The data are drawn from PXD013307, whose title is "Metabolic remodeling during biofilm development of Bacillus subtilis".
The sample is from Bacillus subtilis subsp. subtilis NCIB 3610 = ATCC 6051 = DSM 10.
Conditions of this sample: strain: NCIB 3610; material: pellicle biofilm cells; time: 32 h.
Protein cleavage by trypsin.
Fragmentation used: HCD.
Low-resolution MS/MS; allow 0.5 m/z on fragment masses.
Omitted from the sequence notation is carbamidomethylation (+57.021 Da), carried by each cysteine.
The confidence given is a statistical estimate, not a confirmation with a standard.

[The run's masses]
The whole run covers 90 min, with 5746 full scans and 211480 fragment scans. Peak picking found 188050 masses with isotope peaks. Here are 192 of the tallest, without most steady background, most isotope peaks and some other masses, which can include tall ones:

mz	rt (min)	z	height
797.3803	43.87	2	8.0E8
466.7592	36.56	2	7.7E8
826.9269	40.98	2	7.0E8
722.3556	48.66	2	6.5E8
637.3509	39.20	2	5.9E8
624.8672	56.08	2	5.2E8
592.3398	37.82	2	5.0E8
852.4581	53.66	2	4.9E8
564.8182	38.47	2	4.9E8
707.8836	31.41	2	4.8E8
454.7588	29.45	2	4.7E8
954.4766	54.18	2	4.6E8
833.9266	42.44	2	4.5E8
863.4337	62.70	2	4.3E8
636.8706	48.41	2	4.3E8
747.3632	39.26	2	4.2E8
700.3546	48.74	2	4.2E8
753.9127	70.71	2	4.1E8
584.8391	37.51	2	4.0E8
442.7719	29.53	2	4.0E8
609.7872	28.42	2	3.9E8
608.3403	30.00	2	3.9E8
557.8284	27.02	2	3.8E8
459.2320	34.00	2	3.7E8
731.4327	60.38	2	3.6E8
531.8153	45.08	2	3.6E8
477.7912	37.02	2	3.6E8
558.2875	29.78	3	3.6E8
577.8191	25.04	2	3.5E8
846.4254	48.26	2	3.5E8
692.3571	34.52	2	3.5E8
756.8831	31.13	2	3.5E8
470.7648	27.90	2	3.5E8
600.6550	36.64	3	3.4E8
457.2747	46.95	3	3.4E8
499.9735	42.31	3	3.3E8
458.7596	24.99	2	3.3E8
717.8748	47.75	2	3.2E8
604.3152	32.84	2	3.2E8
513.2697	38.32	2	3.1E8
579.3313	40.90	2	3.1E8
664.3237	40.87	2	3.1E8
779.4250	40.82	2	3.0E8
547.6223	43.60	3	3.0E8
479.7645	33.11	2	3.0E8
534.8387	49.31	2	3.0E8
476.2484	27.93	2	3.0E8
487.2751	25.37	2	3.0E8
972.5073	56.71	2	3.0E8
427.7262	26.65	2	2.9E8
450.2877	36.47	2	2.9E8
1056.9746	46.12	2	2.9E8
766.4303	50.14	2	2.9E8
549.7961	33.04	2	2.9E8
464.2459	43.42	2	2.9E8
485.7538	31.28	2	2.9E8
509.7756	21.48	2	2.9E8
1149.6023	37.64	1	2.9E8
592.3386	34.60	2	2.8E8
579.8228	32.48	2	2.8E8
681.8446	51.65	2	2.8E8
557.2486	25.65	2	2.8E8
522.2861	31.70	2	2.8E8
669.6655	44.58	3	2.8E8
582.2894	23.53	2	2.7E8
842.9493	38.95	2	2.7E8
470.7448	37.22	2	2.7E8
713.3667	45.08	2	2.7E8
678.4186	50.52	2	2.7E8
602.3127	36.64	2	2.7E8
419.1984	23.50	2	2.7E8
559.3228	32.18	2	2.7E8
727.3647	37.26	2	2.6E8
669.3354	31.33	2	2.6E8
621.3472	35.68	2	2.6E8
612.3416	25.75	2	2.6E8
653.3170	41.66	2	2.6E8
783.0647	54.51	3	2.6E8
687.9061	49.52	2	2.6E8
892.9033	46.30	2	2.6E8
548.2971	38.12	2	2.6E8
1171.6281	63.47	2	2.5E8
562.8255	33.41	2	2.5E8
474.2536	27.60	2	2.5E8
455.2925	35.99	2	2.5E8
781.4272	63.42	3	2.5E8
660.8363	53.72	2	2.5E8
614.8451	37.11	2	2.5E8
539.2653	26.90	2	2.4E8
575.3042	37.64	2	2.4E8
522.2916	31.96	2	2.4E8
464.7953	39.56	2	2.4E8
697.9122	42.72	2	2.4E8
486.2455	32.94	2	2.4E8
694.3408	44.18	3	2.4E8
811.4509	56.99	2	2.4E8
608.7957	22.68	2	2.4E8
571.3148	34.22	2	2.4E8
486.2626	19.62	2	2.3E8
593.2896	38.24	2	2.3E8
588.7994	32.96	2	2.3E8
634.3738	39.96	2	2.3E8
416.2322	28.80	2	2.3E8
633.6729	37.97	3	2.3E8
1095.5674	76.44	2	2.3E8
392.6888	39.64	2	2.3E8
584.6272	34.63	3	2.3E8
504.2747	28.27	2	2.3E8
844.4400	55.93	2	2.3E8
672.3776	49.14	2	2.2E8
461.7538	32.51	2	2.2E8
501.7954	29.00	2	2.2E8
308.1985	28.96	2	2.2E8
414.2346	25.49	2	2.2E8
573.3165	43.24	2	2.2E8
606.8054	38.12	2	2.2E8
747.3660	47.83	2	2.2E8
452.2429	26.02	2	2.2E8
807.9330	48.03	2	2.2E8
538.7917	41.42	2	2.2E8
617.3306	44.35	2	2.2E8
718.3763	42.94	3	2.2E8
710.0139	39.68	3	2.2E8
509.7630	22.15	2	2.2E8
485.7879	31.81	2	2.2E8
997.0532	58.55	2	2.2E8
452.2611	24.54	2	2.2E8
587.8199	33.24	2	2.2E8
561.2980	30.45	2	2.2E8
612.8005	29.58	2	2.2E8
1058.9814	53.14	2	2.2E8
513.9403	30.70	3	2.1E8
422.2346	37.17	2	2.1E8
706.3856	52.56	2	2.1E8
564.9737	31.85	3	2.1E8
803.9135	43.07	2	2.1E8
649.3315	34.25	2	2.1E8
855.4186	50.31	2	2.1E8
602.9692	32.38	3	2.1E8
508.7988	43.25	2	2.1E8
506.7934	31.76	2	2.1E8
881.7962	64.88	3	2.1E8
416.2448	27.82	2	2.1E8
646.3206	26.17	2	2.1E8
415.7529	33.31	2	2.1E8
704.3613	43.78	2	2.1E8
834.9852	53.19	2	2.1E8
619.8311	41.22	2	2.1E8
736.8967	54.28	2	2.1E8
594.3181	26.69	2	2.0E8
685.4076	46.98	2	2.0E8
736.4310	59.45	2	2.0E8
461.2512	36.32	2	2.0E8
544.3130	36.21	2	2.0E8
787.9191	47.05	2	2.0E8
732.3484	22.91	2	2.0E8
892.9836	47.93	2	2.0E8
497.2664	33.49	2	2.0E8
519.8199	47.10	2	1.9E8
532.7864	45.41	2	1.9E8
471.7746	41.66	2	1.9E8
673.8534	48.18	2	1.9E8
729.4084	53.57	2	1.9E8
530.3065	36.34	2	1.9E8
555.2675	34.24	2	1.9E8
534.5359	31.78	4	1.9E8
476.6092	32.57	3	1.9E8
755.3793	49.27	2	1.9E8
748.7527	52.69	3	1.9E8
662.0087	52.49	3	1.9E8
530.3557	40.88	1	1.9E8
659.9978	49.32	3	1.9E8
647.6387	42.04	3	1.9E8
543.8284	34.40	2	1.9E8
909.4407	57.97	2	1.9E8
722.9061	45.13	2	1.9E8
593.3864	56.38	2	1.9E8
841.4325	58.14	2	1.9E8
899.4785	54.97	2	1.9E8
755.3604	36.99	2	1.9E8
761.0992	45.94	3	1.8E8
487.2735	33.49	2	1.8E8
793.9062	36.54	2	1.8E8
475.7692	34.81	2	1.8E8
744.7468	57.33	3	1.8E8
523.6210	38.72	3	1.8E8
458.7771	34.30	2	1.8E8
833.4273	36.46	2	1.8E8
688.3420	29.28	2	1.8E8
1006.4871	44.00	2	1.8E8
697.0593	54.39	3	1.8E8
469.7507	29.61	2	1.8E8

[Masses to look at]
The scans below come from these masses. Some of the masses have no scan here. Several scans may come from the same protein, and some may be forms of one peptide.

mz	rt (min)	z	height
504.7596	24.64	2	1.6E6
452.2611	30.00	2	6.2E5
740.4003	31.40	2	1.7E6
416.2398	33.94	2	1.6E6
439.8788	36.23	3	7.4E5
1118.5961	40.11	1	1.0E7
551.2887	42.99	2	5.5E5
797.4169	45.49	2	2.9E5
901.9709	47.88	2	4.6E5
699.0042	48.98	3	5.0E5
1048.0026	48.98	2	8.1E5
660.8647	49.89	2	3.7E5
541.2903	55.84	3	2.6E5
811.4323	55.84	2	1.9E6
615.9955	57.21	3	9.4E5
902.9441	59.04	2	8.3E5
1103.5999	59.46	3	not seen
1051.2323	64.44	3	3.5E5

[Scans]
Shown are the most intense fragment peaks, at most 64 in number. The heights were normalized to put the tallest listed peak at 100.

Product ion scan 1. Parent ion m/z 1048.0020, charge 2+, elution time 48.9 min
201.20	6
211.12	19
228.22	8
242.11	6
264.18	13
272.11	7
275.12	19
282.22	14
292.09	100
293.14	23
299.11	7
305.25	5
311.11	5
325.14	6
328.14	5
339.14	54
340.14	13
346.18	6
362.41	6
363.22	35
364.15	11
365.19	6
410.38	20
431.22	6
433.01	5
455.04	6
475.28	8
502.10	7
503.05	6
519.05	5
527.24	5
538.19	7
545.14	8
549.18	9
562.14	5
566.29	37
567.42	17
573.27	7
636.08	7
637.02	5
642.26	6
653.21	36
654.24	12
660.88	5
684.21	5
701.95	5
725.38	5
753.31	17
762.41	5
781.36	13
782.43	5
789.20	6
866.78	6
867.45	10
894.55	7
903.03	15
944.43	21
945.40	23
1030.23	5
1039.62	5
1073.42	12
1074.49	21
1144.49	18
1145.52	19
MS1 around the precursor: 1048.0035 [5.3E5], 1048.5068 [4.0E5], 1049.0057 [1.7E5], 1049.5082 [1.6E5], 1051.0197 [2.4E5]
Best match: YQAPIQYSAEYQSPFFR (0.99)
Source protein: Putative sporulation-specific glycosylase YdhD (ydhD, O05495)
Identified fragments: 264.18 is a2 | 275.12 is b2-NH3 | 292.09 is b2 | 346.18 is b3-NH3 | 363.22 is b3 | 364.15 is b3 M+1 | 549.18 is y4-NH3 | 566.29 is y4 | 567.42 is y4 M+1 | 573.27 is b5 | 653.21 is y5 | 654.24 is y5 M+1 | 684.21 is b6-NH3 | 781.36 is y6 | 782.43 is y6 M+1 | 944.43 is y7 | 1073.42 is y8 | 1144.49 is y9

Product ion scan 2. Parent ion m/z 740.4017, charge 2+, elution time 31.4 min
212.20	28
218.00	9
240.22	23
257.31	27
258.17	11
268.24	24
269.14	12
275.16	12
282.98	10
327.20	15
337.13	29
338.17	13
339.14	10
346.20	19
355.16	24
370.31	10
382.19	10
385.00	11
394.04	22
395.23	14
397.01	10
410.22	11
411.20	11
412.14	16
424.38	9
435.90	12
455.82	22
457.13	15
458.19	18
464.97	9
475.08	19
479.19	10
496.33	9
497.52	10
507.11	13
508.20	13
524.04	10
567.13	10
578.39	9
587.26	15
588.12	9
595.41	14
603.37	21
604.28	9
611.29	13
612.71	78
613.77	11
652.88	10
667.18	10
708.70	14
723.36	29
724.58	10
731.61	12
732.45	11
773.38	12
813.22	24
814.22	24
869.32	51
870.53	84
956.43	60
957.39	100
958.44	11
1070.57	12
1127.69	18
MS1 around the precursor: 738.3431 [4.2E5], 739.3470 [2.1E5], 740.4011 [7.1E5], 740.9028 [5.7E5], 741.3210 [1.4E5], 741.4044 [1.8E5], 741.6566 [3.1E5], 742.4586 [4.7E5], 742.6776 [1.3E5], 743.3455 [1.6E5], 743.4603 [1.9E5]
Best match: AANPGISPNALQAGAK (0.99)
Source protein: Putative sporulation-specific glycosylase YdhD (ydhD, O05495)
Identified fragments: 218.00 is y2 | 275.16 is y3 | 337.13 is b4-NH3 | 346.20 is y4 | 394.04 is b5-NH3 | 411.20 is b5 | 457.13 is y5-NH3 | 507.11 is b6-NH3 | 524.04 is b6 | 587.26 is y6 | 611.29 is b7 | 612.71 is y13++ | 731.61 is precursor-H2O++ | 869.32 is y9 | 956.43 is y10

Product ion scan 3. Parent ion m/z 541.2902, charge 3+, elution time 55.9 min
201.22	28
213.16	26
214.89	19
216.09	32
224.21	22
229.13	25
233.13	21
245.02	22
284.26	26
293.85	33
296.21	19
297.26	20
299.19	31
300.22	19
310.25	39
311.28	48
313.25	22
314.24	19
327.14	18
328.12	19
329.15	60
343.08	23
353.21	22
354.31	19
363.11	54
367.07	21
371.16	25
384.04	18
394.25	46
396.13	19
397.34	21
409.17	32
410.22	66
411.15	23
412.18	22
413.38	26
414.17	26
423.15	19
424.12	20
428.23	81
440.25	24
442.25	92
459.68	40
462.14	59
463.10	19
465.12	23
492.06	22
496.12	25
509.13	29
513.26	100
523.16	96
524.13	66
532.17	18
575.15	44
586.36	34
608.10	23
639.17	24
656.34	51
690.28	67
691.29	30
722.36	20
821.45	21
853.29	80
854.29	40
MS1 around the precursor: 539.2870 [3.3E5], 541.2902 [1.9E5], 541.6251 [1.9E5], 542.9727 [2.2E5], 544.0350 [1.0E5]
Best match: TNLVNNIYDLVSTR (0.99)
Source protein: Putative sporulation-specific glycosylase YdhD (ydhD, O05495)
Identified fragments: 216.09 is b2 | 329.15 is b3 | 363.11 is y3 | 428.23 is b4 | 462.14 is y4 | 463.10 is y4 M+1 | 575.15 is y5 | 656.34 is b6 | 690.28 is y6 | 691.29 is y6 M+1 | 853.29 is y7 | 854.29 is y7 M+1

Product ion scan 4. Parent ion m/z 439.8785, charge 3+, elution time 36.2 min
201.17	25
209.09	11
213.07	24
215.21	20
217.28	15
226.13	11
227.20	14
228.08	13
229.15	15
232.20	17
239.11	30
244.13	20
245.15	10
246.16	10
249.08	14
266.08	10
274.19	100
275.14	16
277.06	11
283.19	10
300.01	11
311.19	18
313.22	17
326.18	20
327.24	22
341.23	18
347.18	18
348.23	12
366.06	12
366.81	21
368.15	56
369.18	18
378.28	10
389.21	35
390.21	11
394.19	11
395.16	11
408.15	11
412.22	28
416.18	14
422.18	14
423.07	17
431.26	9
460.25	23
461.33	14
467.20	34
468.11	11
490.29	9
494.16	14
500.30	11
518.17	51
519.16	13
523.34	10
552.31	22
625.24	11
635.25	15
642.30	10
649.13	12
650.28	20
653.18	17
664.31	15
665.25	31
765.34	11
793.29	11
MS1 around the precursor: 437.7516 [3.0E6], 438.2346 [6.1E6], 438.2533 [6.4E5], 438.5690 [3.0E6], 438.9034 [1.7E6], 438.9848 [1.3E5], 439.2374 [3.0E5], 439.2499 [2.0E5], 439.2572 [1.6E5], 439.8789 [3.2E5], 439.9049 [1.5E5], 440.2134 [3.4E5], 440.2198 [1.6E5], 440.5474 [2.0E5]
Best match: THEVWFEDVR (0.99)
Source protein: Putative sporulation-specific glycosylase YdhD (ydhD, O05495)
Identified fragments: 239.11 is b2 | 274.19 is y2 | 327.24 is b5++ | 368.15 is b3 | 369.18 is b3 M+1 | 389.21 is y3 | 390.21 is y3 M+1 | 467.20 is b4 | 468.11 is b4 M+1 | 518.17 is y4 | 519.16 is y4 M+1 | 665.25 is y5

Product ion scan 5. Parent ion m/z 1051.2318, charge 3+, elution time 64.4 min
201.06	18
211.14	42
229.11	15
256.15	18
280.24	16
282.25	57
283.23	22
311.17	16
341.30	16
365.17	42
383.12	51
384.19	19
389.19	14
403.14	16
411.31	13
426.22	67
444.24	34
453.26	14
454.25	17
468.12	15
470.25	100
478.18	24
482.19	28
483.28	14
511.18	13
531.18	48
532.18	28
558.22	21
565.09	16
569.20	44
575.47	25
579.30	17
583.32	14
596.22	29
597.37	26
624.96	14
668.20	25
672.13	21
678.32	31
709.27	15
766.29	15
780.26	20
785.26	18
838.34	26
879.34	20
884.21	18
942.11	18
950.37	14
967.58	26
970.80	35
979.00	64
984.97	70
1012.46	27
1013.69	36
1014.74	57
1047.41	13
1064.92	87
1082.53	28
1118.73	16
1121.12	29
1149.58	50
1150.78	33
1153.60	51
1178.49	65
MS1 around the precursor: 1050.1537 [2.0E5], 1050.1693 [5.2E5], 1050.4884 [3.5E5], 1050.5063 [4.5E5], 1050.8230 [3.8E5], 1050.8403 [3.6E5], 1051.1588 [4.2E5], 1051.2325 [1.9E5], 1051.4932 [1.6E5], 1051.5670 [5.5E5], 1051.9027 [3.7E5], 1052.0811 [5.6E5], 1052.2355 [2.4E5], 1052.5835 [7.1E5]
Best match: VTPLATITNLTSGGFSTEIVHQVLNNPTAR (0.99)
Source protein: Putative sporulation-specific glycosylase YdhD (ydhD, O05495)
Identified fragments: 201.06 is b2 | 229.11 is y2-NH3 | 411.31 is b4 | 444.24 is y4 | 454.25 is a5 | 482.19 is b5 | 558.22 is y5 | 575.47 is y10++ | 583.32 is b6 | 624.96 is y11++ | 672.13 is y6 | 678.32 is b7-H2O | 785.26 is y7 | 942.11 is y17++ | 970.80 is y18++ | 1012.46 is y9 | 1064.92 is y20++ | 1121.12 is y21++ | 1149.58 is y10 | 1178.49 is y22++

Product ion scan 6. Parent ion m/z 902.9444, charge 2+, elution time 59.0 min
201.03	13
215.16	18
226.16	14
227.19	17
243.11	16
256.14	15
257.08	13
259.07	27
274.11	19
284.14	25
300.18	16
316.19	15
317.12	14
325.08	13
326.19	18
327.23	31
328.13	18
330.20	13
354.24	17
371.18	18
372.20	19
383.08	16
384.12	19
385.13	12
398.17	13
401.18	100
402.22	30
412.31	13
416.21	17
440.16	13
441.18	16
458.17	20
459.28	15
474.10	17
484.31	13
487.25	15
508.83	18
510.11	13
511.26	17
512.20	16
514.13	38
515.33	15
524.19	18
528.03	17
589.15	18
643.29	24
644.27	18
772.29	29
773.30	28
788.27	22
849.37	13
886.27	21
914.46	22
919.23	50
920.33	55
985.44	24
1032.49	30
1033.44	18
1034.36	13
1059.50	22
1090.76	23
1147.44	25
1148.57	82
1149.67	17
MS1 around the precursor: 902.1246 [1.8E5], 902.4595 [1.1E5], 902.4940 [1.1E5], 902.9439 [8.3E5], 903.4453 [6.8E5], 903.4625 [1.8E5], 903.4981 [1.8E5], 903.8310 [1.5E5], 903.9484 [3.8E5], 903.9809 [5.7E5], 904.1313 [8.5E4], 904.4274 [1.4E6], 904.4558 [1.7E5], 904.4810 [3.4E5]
Best match: AIWSAEDIFEELPER (0.99)
Source protein: DNA processing protein DprA (dprA, P39813)
Identified fragments: 371.18 is b3 | 384.12 is y3-NH3 | 401.18 is y3 | 402.22 is y3 M+1 | 440.16 is b4-H2O | 458.17 is b4 | 511.26 is b5-H2O | 514.13 is y4 | 643.29 is y5 | 772.29 is y6 | 886.27 is b8 | 919.23 is y7 | 1032.49 is y8 | 1147.44 is y9

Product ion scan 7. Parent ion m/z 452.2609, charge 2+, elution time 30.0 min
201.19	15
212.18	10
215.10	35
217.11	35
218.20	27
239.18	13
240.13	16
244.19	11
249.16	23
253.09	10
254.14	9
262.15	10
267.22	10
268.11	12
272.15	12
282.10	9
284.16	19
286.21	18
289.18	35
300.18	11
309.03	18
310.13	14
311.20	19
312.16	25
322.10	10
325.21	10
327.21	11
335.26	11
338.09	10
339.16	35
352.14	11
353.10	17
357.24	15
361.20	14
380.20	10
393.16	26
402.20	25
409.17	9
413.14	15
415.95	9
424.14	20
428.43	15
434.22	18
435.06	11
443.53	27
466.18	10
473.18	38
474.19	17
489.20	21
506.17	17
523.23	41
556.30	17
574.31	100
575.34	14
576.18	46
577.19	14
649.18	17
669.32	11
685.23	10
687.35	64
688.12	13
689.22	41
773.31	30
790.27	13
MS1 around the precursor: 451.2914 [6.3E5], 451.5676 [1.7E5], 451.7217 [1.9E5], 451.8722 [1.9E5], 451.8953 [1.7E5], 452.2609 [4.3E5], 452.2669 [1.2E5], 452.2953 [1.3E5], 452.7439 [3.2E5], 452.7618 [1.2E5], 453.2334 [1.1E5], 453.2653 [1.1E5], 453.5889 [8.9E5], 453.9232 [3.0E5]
Best match: DTLTAIAAK (0.99)
Source protein: Putative sporulation-specific glycosylase YdhD (ydhD, O05495)
Identified fragments: 217.11 is b2 | 289.18 is y3 | 312.16 is b3-H2O | 402.20 is y4 | 413.14 is b4-H2O | 473.18 is y5 | 574.31 is y6 | 575.34 is y6 M+1 | 687.35 is y7

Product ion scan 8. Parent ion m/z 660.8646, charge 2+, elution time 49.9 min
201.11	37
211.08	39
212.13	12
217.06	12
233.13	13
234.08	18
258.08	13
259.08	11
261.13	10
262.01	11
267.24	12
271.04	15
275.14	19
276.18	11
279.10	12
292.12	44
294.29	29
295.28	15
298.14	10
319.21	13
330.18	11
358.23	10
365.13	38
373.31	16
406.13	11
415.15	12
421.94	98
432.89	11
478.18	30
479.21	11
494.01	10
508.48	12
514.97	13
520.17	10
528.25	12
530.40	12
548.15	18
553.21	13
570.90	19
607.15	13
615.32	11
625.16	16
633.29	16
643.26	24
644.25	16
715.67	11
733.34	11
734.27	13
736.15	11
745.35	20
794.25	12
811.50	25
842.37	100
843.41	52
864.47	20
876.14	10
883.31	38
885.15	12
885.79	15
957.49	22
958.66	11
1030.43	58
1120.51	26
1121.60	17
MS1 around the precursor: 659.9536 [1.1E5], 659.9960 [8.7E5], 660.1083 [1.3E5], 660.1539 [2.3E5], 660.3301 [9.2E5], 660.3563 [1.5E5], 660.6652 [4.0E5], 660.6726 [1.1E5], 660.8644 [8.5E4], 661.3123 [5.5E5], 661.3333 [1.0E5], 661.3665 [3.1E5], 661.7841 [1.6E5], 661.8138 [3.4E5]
Best match: SIYDPPAVLFAK (0.99)
Source protein: DNA processing protein DprA (dprA, P39813)
Identified fragments: 201.11 is b2 | 365.13 is y3 | 373.31 is y7++ | 421.94 is y8++ | 478.18 is y4 | 548.15 is a5 | 745.35 is y7 | 842.37 is y8 | 957.49 is y9 | 958.66 is y9 M+1 | 1120.51 is y10 | 1121.60 is y10 M+1

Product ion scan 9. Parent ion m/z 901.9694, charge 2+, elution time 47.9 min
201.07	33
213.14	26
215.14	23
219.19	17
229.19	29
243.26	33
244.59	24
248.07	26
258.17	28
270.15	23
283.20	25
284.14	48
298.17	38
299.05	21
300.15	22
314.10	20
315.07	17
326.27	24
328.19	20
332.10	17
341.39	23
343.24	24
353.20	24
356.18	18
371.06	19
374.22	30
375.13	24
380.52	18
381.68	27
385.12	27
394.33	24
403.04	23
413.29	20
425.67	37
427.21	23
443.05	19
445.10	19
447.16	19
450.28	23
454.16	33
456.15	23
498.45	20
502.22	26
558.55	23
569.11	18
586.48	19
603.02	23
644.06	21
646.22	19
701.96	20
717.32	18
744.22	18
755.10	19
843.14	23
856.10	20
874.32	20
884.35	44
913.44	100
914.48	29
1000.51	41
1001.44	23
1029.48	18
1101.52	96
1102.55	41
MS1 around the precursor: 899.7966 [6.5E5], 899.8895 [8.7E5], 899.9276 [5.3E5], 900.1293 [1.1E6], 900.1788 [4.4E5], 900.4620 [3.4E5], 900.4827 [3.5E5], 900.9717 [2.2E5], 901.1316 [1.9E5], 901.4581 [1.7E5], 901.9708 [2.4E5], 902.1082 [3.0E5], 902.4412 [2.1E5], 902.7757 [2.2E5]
Best match: ADPSMSLTSPVLQTVTR (0.99)
Source protein: DNA processing protein DprA (dprA, P39813)
Identified fragments: 258.17 is y2-H2O | 284.14 is b3 | 353.20 is b4-H2O | 371.06 is b4 | 502.22 is b5 | 717.32 is y6 | 913.44 is y8 | 914.48 is y8 M+1 | 1000.51 is y9 | 1001.44 is y9 M+1 | 1101.52 is y10 | 1102.55 is y10 M+1

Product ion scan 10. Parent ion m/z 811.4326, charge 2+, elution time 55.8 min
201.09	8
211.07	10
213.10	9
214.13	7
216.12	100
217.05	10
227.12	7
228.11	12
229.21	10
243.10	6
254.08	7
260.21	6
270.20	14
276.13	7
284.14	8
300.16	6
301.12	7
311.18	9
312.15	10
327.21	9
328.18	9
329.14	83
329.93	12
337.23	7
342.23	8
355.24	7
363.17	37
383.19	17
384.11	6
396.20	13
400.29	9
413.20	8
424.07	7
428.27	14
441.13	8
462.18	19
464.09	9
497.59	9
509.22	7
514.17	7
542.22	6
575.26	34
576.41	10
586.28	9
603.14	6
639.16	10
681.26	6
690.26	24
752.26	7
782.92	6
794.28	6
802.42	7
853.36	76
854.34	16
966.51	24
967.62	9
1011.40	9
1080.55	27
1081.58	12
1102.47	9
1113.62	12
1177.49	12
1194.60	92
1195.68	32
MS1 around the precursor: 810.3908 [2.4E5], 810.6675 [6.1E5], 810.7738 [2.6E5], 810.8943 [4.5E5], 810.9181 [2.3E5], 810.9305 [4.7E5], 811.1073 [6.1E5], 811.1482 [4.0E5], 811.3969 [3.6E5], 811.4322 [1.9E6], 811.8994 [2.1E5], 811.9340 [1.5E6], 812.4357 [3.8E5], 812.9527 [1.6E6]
Same neutral mass as scan 3, in a different charge state and at about the same time. Shared peaks include scan 3's b2, b3, b4, y3, y4, y5, y6 and y7.
Best match: TNLVNNIYDLVSTR (0.99)
Source protein: Putative sporulation-specific glycosylase YdhD (ydhD, O05495)
Identified fragments: 216.12 is b2 | 276.13 is y2 | 301.12 is a3 | 311.18 is b3-H2O | 312.15 is b3-NH3 | 329.14 is b3 | 363.17 is y3 | 400.29 is a4 | 428.27 is b4 | 462.18 is y4 | 514.17 is a5 | 542.22 is b5 | 575.26 is y5 | 576.41 is y5 M+1 | 690.26 is y6 | 802.42 is precursor-H2O++ | 853.36 is y7 | 854.34 is y7 M+1 | 966.51 is y8 | 967.62 is y8 M+1 | 1080.55 is y9 | 1081.58 is y9 M+1 | 1194.60 is y10 | 1195.68 is y10 M+1

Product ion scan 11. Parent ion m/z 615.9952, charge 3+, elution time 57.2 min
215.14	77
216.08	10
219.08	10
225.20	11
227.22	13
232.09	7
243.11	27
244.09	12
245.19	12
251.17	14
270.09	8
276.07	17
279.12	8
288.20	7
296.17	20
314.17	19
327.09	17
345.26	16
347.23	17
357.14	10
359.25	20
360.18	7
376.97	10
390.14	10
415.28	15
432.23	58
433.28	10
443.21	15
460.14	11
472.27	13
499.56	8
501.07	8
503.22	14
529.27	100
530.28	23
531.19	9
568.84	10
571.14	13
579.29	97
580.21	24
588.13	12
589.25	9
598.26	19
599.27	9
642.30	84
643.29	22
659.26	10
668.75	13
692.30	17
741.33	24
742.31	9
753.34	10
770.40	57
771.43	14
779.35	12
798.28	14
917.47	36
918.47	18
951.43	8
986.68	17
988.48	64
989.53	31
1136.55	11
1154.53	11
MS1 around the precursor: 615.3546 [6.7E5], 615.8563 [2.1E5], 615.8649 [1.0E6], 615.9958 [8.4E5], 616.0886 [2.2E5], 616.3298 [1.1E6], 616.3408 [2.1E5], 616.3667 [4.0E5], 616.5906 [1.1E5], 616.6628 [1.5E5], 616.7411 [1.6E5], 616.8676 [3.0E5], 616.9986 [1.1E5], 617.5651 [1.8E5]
Best match: MFIHIVGPGDSLFSIGR (0.99)
Source protein: Putative sporulation-specific glycosylase YdhD (ydhD, O05495)
Identified fragments: 232.09 is y2 | 251.17 is a2 | 279.12 is b2 | 345.26 is y3 | 390.14 is y7++ | 432.23 is y4 | 433.28 is y4 M+1 | 529.27 is b4 | 530.28 is b4 M+1 | 568.84 is b11-H2O++ | 579.29 is y5 | 580.21 is y5 M+1 | 642.30 is b5 | 643.29 is b5 M+1 | 659.26 is y13++ | 692.30 is y6 | 741.33 is b6 | 742.31 is b6 M+1 | 770.40 is a7 | 779.35 is y7 | 951.43 is y9 | 1136.55 is b11-H2O | 1154.53 is b11

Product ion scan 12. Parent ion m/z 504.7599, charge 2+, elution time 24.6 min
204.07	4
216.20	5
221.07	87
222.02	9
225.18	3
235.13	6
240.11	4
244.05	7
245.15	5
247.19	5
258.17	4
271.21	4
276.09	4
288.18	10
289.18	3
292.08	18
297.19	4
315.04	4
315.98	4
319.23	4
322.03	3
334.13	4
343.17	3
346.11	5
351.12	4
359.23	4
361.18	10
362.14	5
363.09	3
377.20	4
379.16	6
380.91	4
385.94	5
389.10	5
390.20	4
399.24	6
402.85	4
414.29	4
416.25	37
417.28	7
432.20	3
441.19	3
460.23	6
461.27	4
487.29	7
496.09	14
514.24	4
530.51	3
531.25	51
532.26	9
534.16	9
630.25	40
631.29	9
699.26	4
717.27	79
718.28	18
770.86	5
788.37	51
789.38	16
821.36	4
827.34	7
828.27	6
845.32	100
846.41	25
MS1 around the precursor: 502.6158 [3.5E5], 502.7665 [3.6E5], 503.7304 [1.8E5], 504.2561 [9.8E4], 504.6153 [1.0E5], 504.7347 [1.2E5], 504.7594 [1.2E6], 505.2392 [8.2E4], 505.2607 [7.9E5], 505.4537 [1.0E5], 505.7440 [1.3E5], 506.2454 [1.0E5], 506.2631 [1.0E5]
Best match: YGASVDQIR (0.99)
Source protein: Putative sporulation-specific glycosylase YdhD (ydhD, O05495)
Identified fragments: 221.07 is b2 | 288.18 is y2 | 292.08 is b3 | 361.18 is b4-H2O | 379.16 is b4 | 399.24 is y3-NH3 | 416.25 is y3 | 417.28 is y3 M+1 | 460.23 is b5-H2O | 514.24 is y4-NH3 | 531.25 is y4 | 532.26 is y4 M+1 | 630.25 is y5 | 631.29 is y5 M+1 | 717.27 is y6 | 718.28 is y6 M+1 | 788.37 is y7 | 789.38 is y7 M+1 | 845.32 is y8 | 846.41 is y8 M+1

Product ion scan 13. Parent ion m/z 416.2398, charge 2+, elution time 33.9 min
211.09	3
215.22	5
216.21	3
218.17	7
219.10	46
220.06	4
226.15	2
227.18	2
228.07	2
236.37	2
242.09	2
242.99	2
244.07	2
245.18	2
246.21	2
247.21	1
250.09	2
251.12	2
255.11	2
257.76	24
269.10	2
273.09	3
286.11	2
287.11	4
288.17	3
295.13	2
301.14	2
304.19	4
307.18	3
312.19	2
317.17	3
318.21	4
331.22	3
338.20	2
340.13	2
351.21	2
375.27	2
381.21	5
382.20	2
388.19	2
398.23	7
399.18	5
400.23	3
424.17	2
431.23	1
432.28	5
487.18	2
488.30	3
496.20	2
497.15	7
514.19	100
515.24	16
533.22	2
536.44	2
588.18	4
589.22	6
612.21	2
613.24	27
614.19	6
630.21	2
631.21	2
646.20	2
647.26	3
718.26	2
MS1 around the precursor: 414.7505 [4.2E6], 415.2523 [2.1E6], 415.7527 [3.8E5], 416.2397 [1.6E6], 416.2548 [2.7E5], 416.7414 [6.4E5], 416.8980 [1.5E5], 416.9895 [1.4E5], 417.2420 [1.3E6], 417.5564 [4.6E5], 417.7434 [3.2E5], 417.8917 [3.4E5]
Best match: AFVPLER (0.70) / something else (0.30)
Source protein: Putative sporulation-specific glycosylase YdhD (ydhD, O05495), if the peptide is right
Identified fragments: 219.10 is b2 | 257.76 is y4++ | 287.11 is y2-NH3 | 304.19 is y2 | 307.18 is y5++ | 318.21 is b3 | 514.19 is y4 | 515.24 is y4 M+1 | 613.24 is y5 | 614.19 is y5 M+1

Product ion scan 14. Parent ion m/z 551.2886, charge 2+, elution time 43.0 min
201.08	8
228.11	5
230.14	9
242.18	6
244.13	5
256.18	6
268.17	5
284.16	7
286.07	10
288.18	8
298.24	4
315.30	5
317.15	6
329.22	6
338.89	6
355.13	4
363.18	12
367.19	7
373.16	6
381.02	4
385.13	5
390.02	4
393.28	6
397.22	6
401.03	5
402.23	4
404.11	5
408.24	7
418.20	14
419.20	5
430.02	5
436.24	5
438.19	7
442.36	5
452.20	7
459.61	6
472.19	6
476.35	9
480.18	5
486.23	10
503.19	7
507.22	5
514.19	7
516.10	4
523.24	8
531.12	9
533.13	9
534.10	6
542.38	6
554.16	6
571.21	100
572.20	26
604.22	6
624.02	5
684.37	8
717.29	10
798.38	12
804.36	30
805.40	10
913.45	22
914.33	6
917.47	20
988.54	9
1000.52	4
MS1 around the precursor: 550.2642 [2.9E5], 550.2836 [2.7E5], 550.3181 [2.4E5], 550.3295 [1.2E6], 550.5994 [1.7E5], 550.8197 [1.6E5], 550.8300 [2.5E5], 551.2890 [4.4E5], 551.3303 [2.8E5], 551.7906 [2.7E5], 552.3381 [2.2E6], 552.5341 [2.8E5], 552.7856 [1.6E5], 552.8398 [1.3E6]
Best match: TSDNIPWLR (0.99)
Source protein: Putative sporulation-specific glycosylase YdhD (ydhD, O05495)
Identified fragments: 286.07 is b3-H2O | 288.18 is y2 | 401.03 is b4-NH3 | 418.20 is b4 | 419.20 is b4 M+1 | 503.19 is a5 | 514.19 is b5-NH3 | 531.12 is b5 | 571.21 is y4 | 572.20 is y4 M+1 | 684.37 is y5 | 798.38 is y6 | 913.45 is y7 | 914.33 is y7 M+1 | 1000.52 is y8

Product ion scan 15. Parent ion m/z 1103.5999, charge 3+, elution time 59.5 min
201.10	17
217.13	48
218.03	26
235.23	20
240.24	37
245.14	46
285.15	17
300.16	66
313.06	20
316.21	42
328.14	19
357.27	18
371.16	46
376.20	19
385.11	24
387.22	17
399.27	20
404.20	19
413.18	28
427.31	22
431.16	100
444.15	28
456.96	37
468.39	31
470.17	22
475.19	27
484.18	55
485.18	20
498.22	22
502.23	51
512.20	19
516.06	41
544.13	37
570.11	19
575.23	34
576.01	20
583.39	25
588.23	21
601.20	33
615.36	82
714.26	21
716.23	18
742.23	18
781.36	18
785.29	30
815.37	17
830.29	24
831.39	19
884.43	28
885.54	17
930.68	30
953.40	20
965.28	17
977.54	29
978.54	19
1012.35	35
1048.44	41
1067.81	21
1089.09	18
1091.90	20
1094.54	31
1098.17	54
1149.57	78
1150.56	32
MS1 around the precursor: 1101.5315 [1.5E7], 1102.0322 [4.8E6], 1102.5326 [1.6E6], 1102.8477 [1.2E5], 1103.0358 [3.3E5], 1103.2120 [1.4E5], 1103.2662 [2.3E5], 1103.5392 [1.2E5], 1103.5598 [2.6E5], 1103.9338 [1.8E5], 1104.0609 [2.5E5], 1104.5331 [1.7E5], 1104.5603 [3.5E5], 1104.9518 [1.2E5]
Best match: RVTPLATITNLTSGGFSTEIVHQVLNNPTAR with an M+1 precursor (0.90)
Source protein: Putative sporulation-specific glycosylase YdhD (ydhD, O05495)
Identified fragments: 357.27 is b3 | 444.15 is y4 | 575.23 is y10++ | 785.29 is y7 | 815.37 is b16++ | 884.43 is y8 | 885.54 is y8 M+1 | 953.40 is b9 | 1012.35 is y9 | 1149.57 is y10 | 1150.56 is y10 M+1

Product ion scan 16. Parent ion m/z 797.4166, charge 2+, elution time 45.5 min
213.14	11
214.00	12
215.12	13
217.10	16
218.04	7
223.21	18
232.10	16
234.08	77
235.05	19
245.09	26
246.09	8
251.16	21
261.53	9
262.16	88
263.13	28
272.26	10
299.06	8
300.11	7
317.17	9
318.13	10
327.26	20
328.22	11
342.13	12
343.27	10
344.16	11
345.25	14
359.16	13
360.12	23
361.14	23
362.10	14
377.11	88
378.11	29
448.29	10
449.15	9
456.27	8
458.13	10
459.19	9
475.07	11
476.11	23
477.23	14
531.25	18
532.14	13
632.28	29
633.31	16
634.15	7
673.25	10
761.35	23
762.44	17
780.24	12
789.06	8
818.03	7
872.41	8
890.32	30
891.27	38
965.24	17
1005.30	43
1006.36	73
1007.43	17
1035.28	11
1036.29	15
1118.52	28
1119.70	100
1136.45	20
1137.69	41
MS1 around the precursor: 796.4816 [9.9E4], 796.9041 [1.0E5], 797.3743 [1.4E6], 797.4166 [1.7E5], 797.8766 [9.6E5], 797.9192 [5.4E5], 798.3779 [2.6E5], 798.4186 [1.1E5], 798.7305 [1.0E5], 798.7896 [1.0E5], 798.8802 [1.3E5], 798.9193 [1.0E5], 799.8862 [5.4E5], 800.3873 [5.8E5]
Best match: SGSLITAYQALEQGR (0.90)
Source protein: DNA processing protein DprA (dprA, P39813)
Identified fragments: 214.00 is b3-H2O or y2-H2O | 215.12 is y2-NH3 or b3-NH3 | 232.10 is b3 or y2 | 317.17 is a4 | 327.26 is b4-H2O | 342.13 is y3-H2O | 345.25 is b4 | 360.12 is y3 | 458.13 is b5 | 531.25 is a6 | 673.25 is y6 | 1118.52 is y10-H2O | 1136.45 is y10

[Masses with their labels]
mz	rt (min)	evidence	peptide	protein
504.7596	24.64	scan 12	YGASVDQIR	ydhD
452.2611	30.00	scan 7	DTLTAIAAK	ydhD
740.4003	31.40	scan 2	AANPGISPNALQAGAK	ydhD
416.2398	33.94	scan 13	AFVPLER (uncertain)	ydhD, if the peptide is right
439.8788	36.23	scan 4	THEVWFEDVR	ydhD
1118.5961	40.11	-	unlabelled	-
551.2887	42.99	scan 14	TSDNIPWLR	ydhD
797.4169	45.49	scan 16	SGSLITAYQALEQGR	dprA
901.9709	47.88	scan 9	ADPSMSLTSPVLQTVTR	dprA
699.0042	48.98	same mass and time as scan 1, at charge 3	YQAPIQYSAEYQSPFFR	ydhD
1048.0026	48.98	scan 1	YQAPIQYSAEYQSPFFR	ydhD
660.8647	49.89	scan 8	SIYDPPAVLFAK	dprA
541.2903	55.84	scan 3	TNLVNNIYDLVSTR	ydhD
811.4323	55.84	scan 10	TNLVNNIYDLVSTR	ydhD
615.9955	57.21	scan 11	MFIHIVGPGDSLFSIGR	ydhD
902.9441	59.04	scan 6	AIWSAEDIFEELPER	dprA
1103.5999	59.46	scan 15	RVTPLATITNLTSGGFSTEIVHQVLNNPTAR with an M+1 precursor	ydhD
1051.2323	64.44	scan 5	VTPLATITNLTSGGFSTEIVHQVLNNPTAR	ydhD

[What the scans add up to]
- Scans 1, 2, 3, 4, 5, 7, 10, 11, 12, 14 and 15: 10 peptides of Putative sporulation-specific glycosylase YdhD (ydhD, O05495). These scans cover residues 1-17, 19-27, 56-64, 74-89, 158-202, 248-256, 345-361 and 369-378 of its 420 residues. Scan 13 may belong here too.
- Scans 6, 8, 9 and 16: 4 peptides of DNA processing protein DprA (dprA, P39813). These scans cover residues 28-44, 91-102, 234-248 and 275-289 of its 297 residues.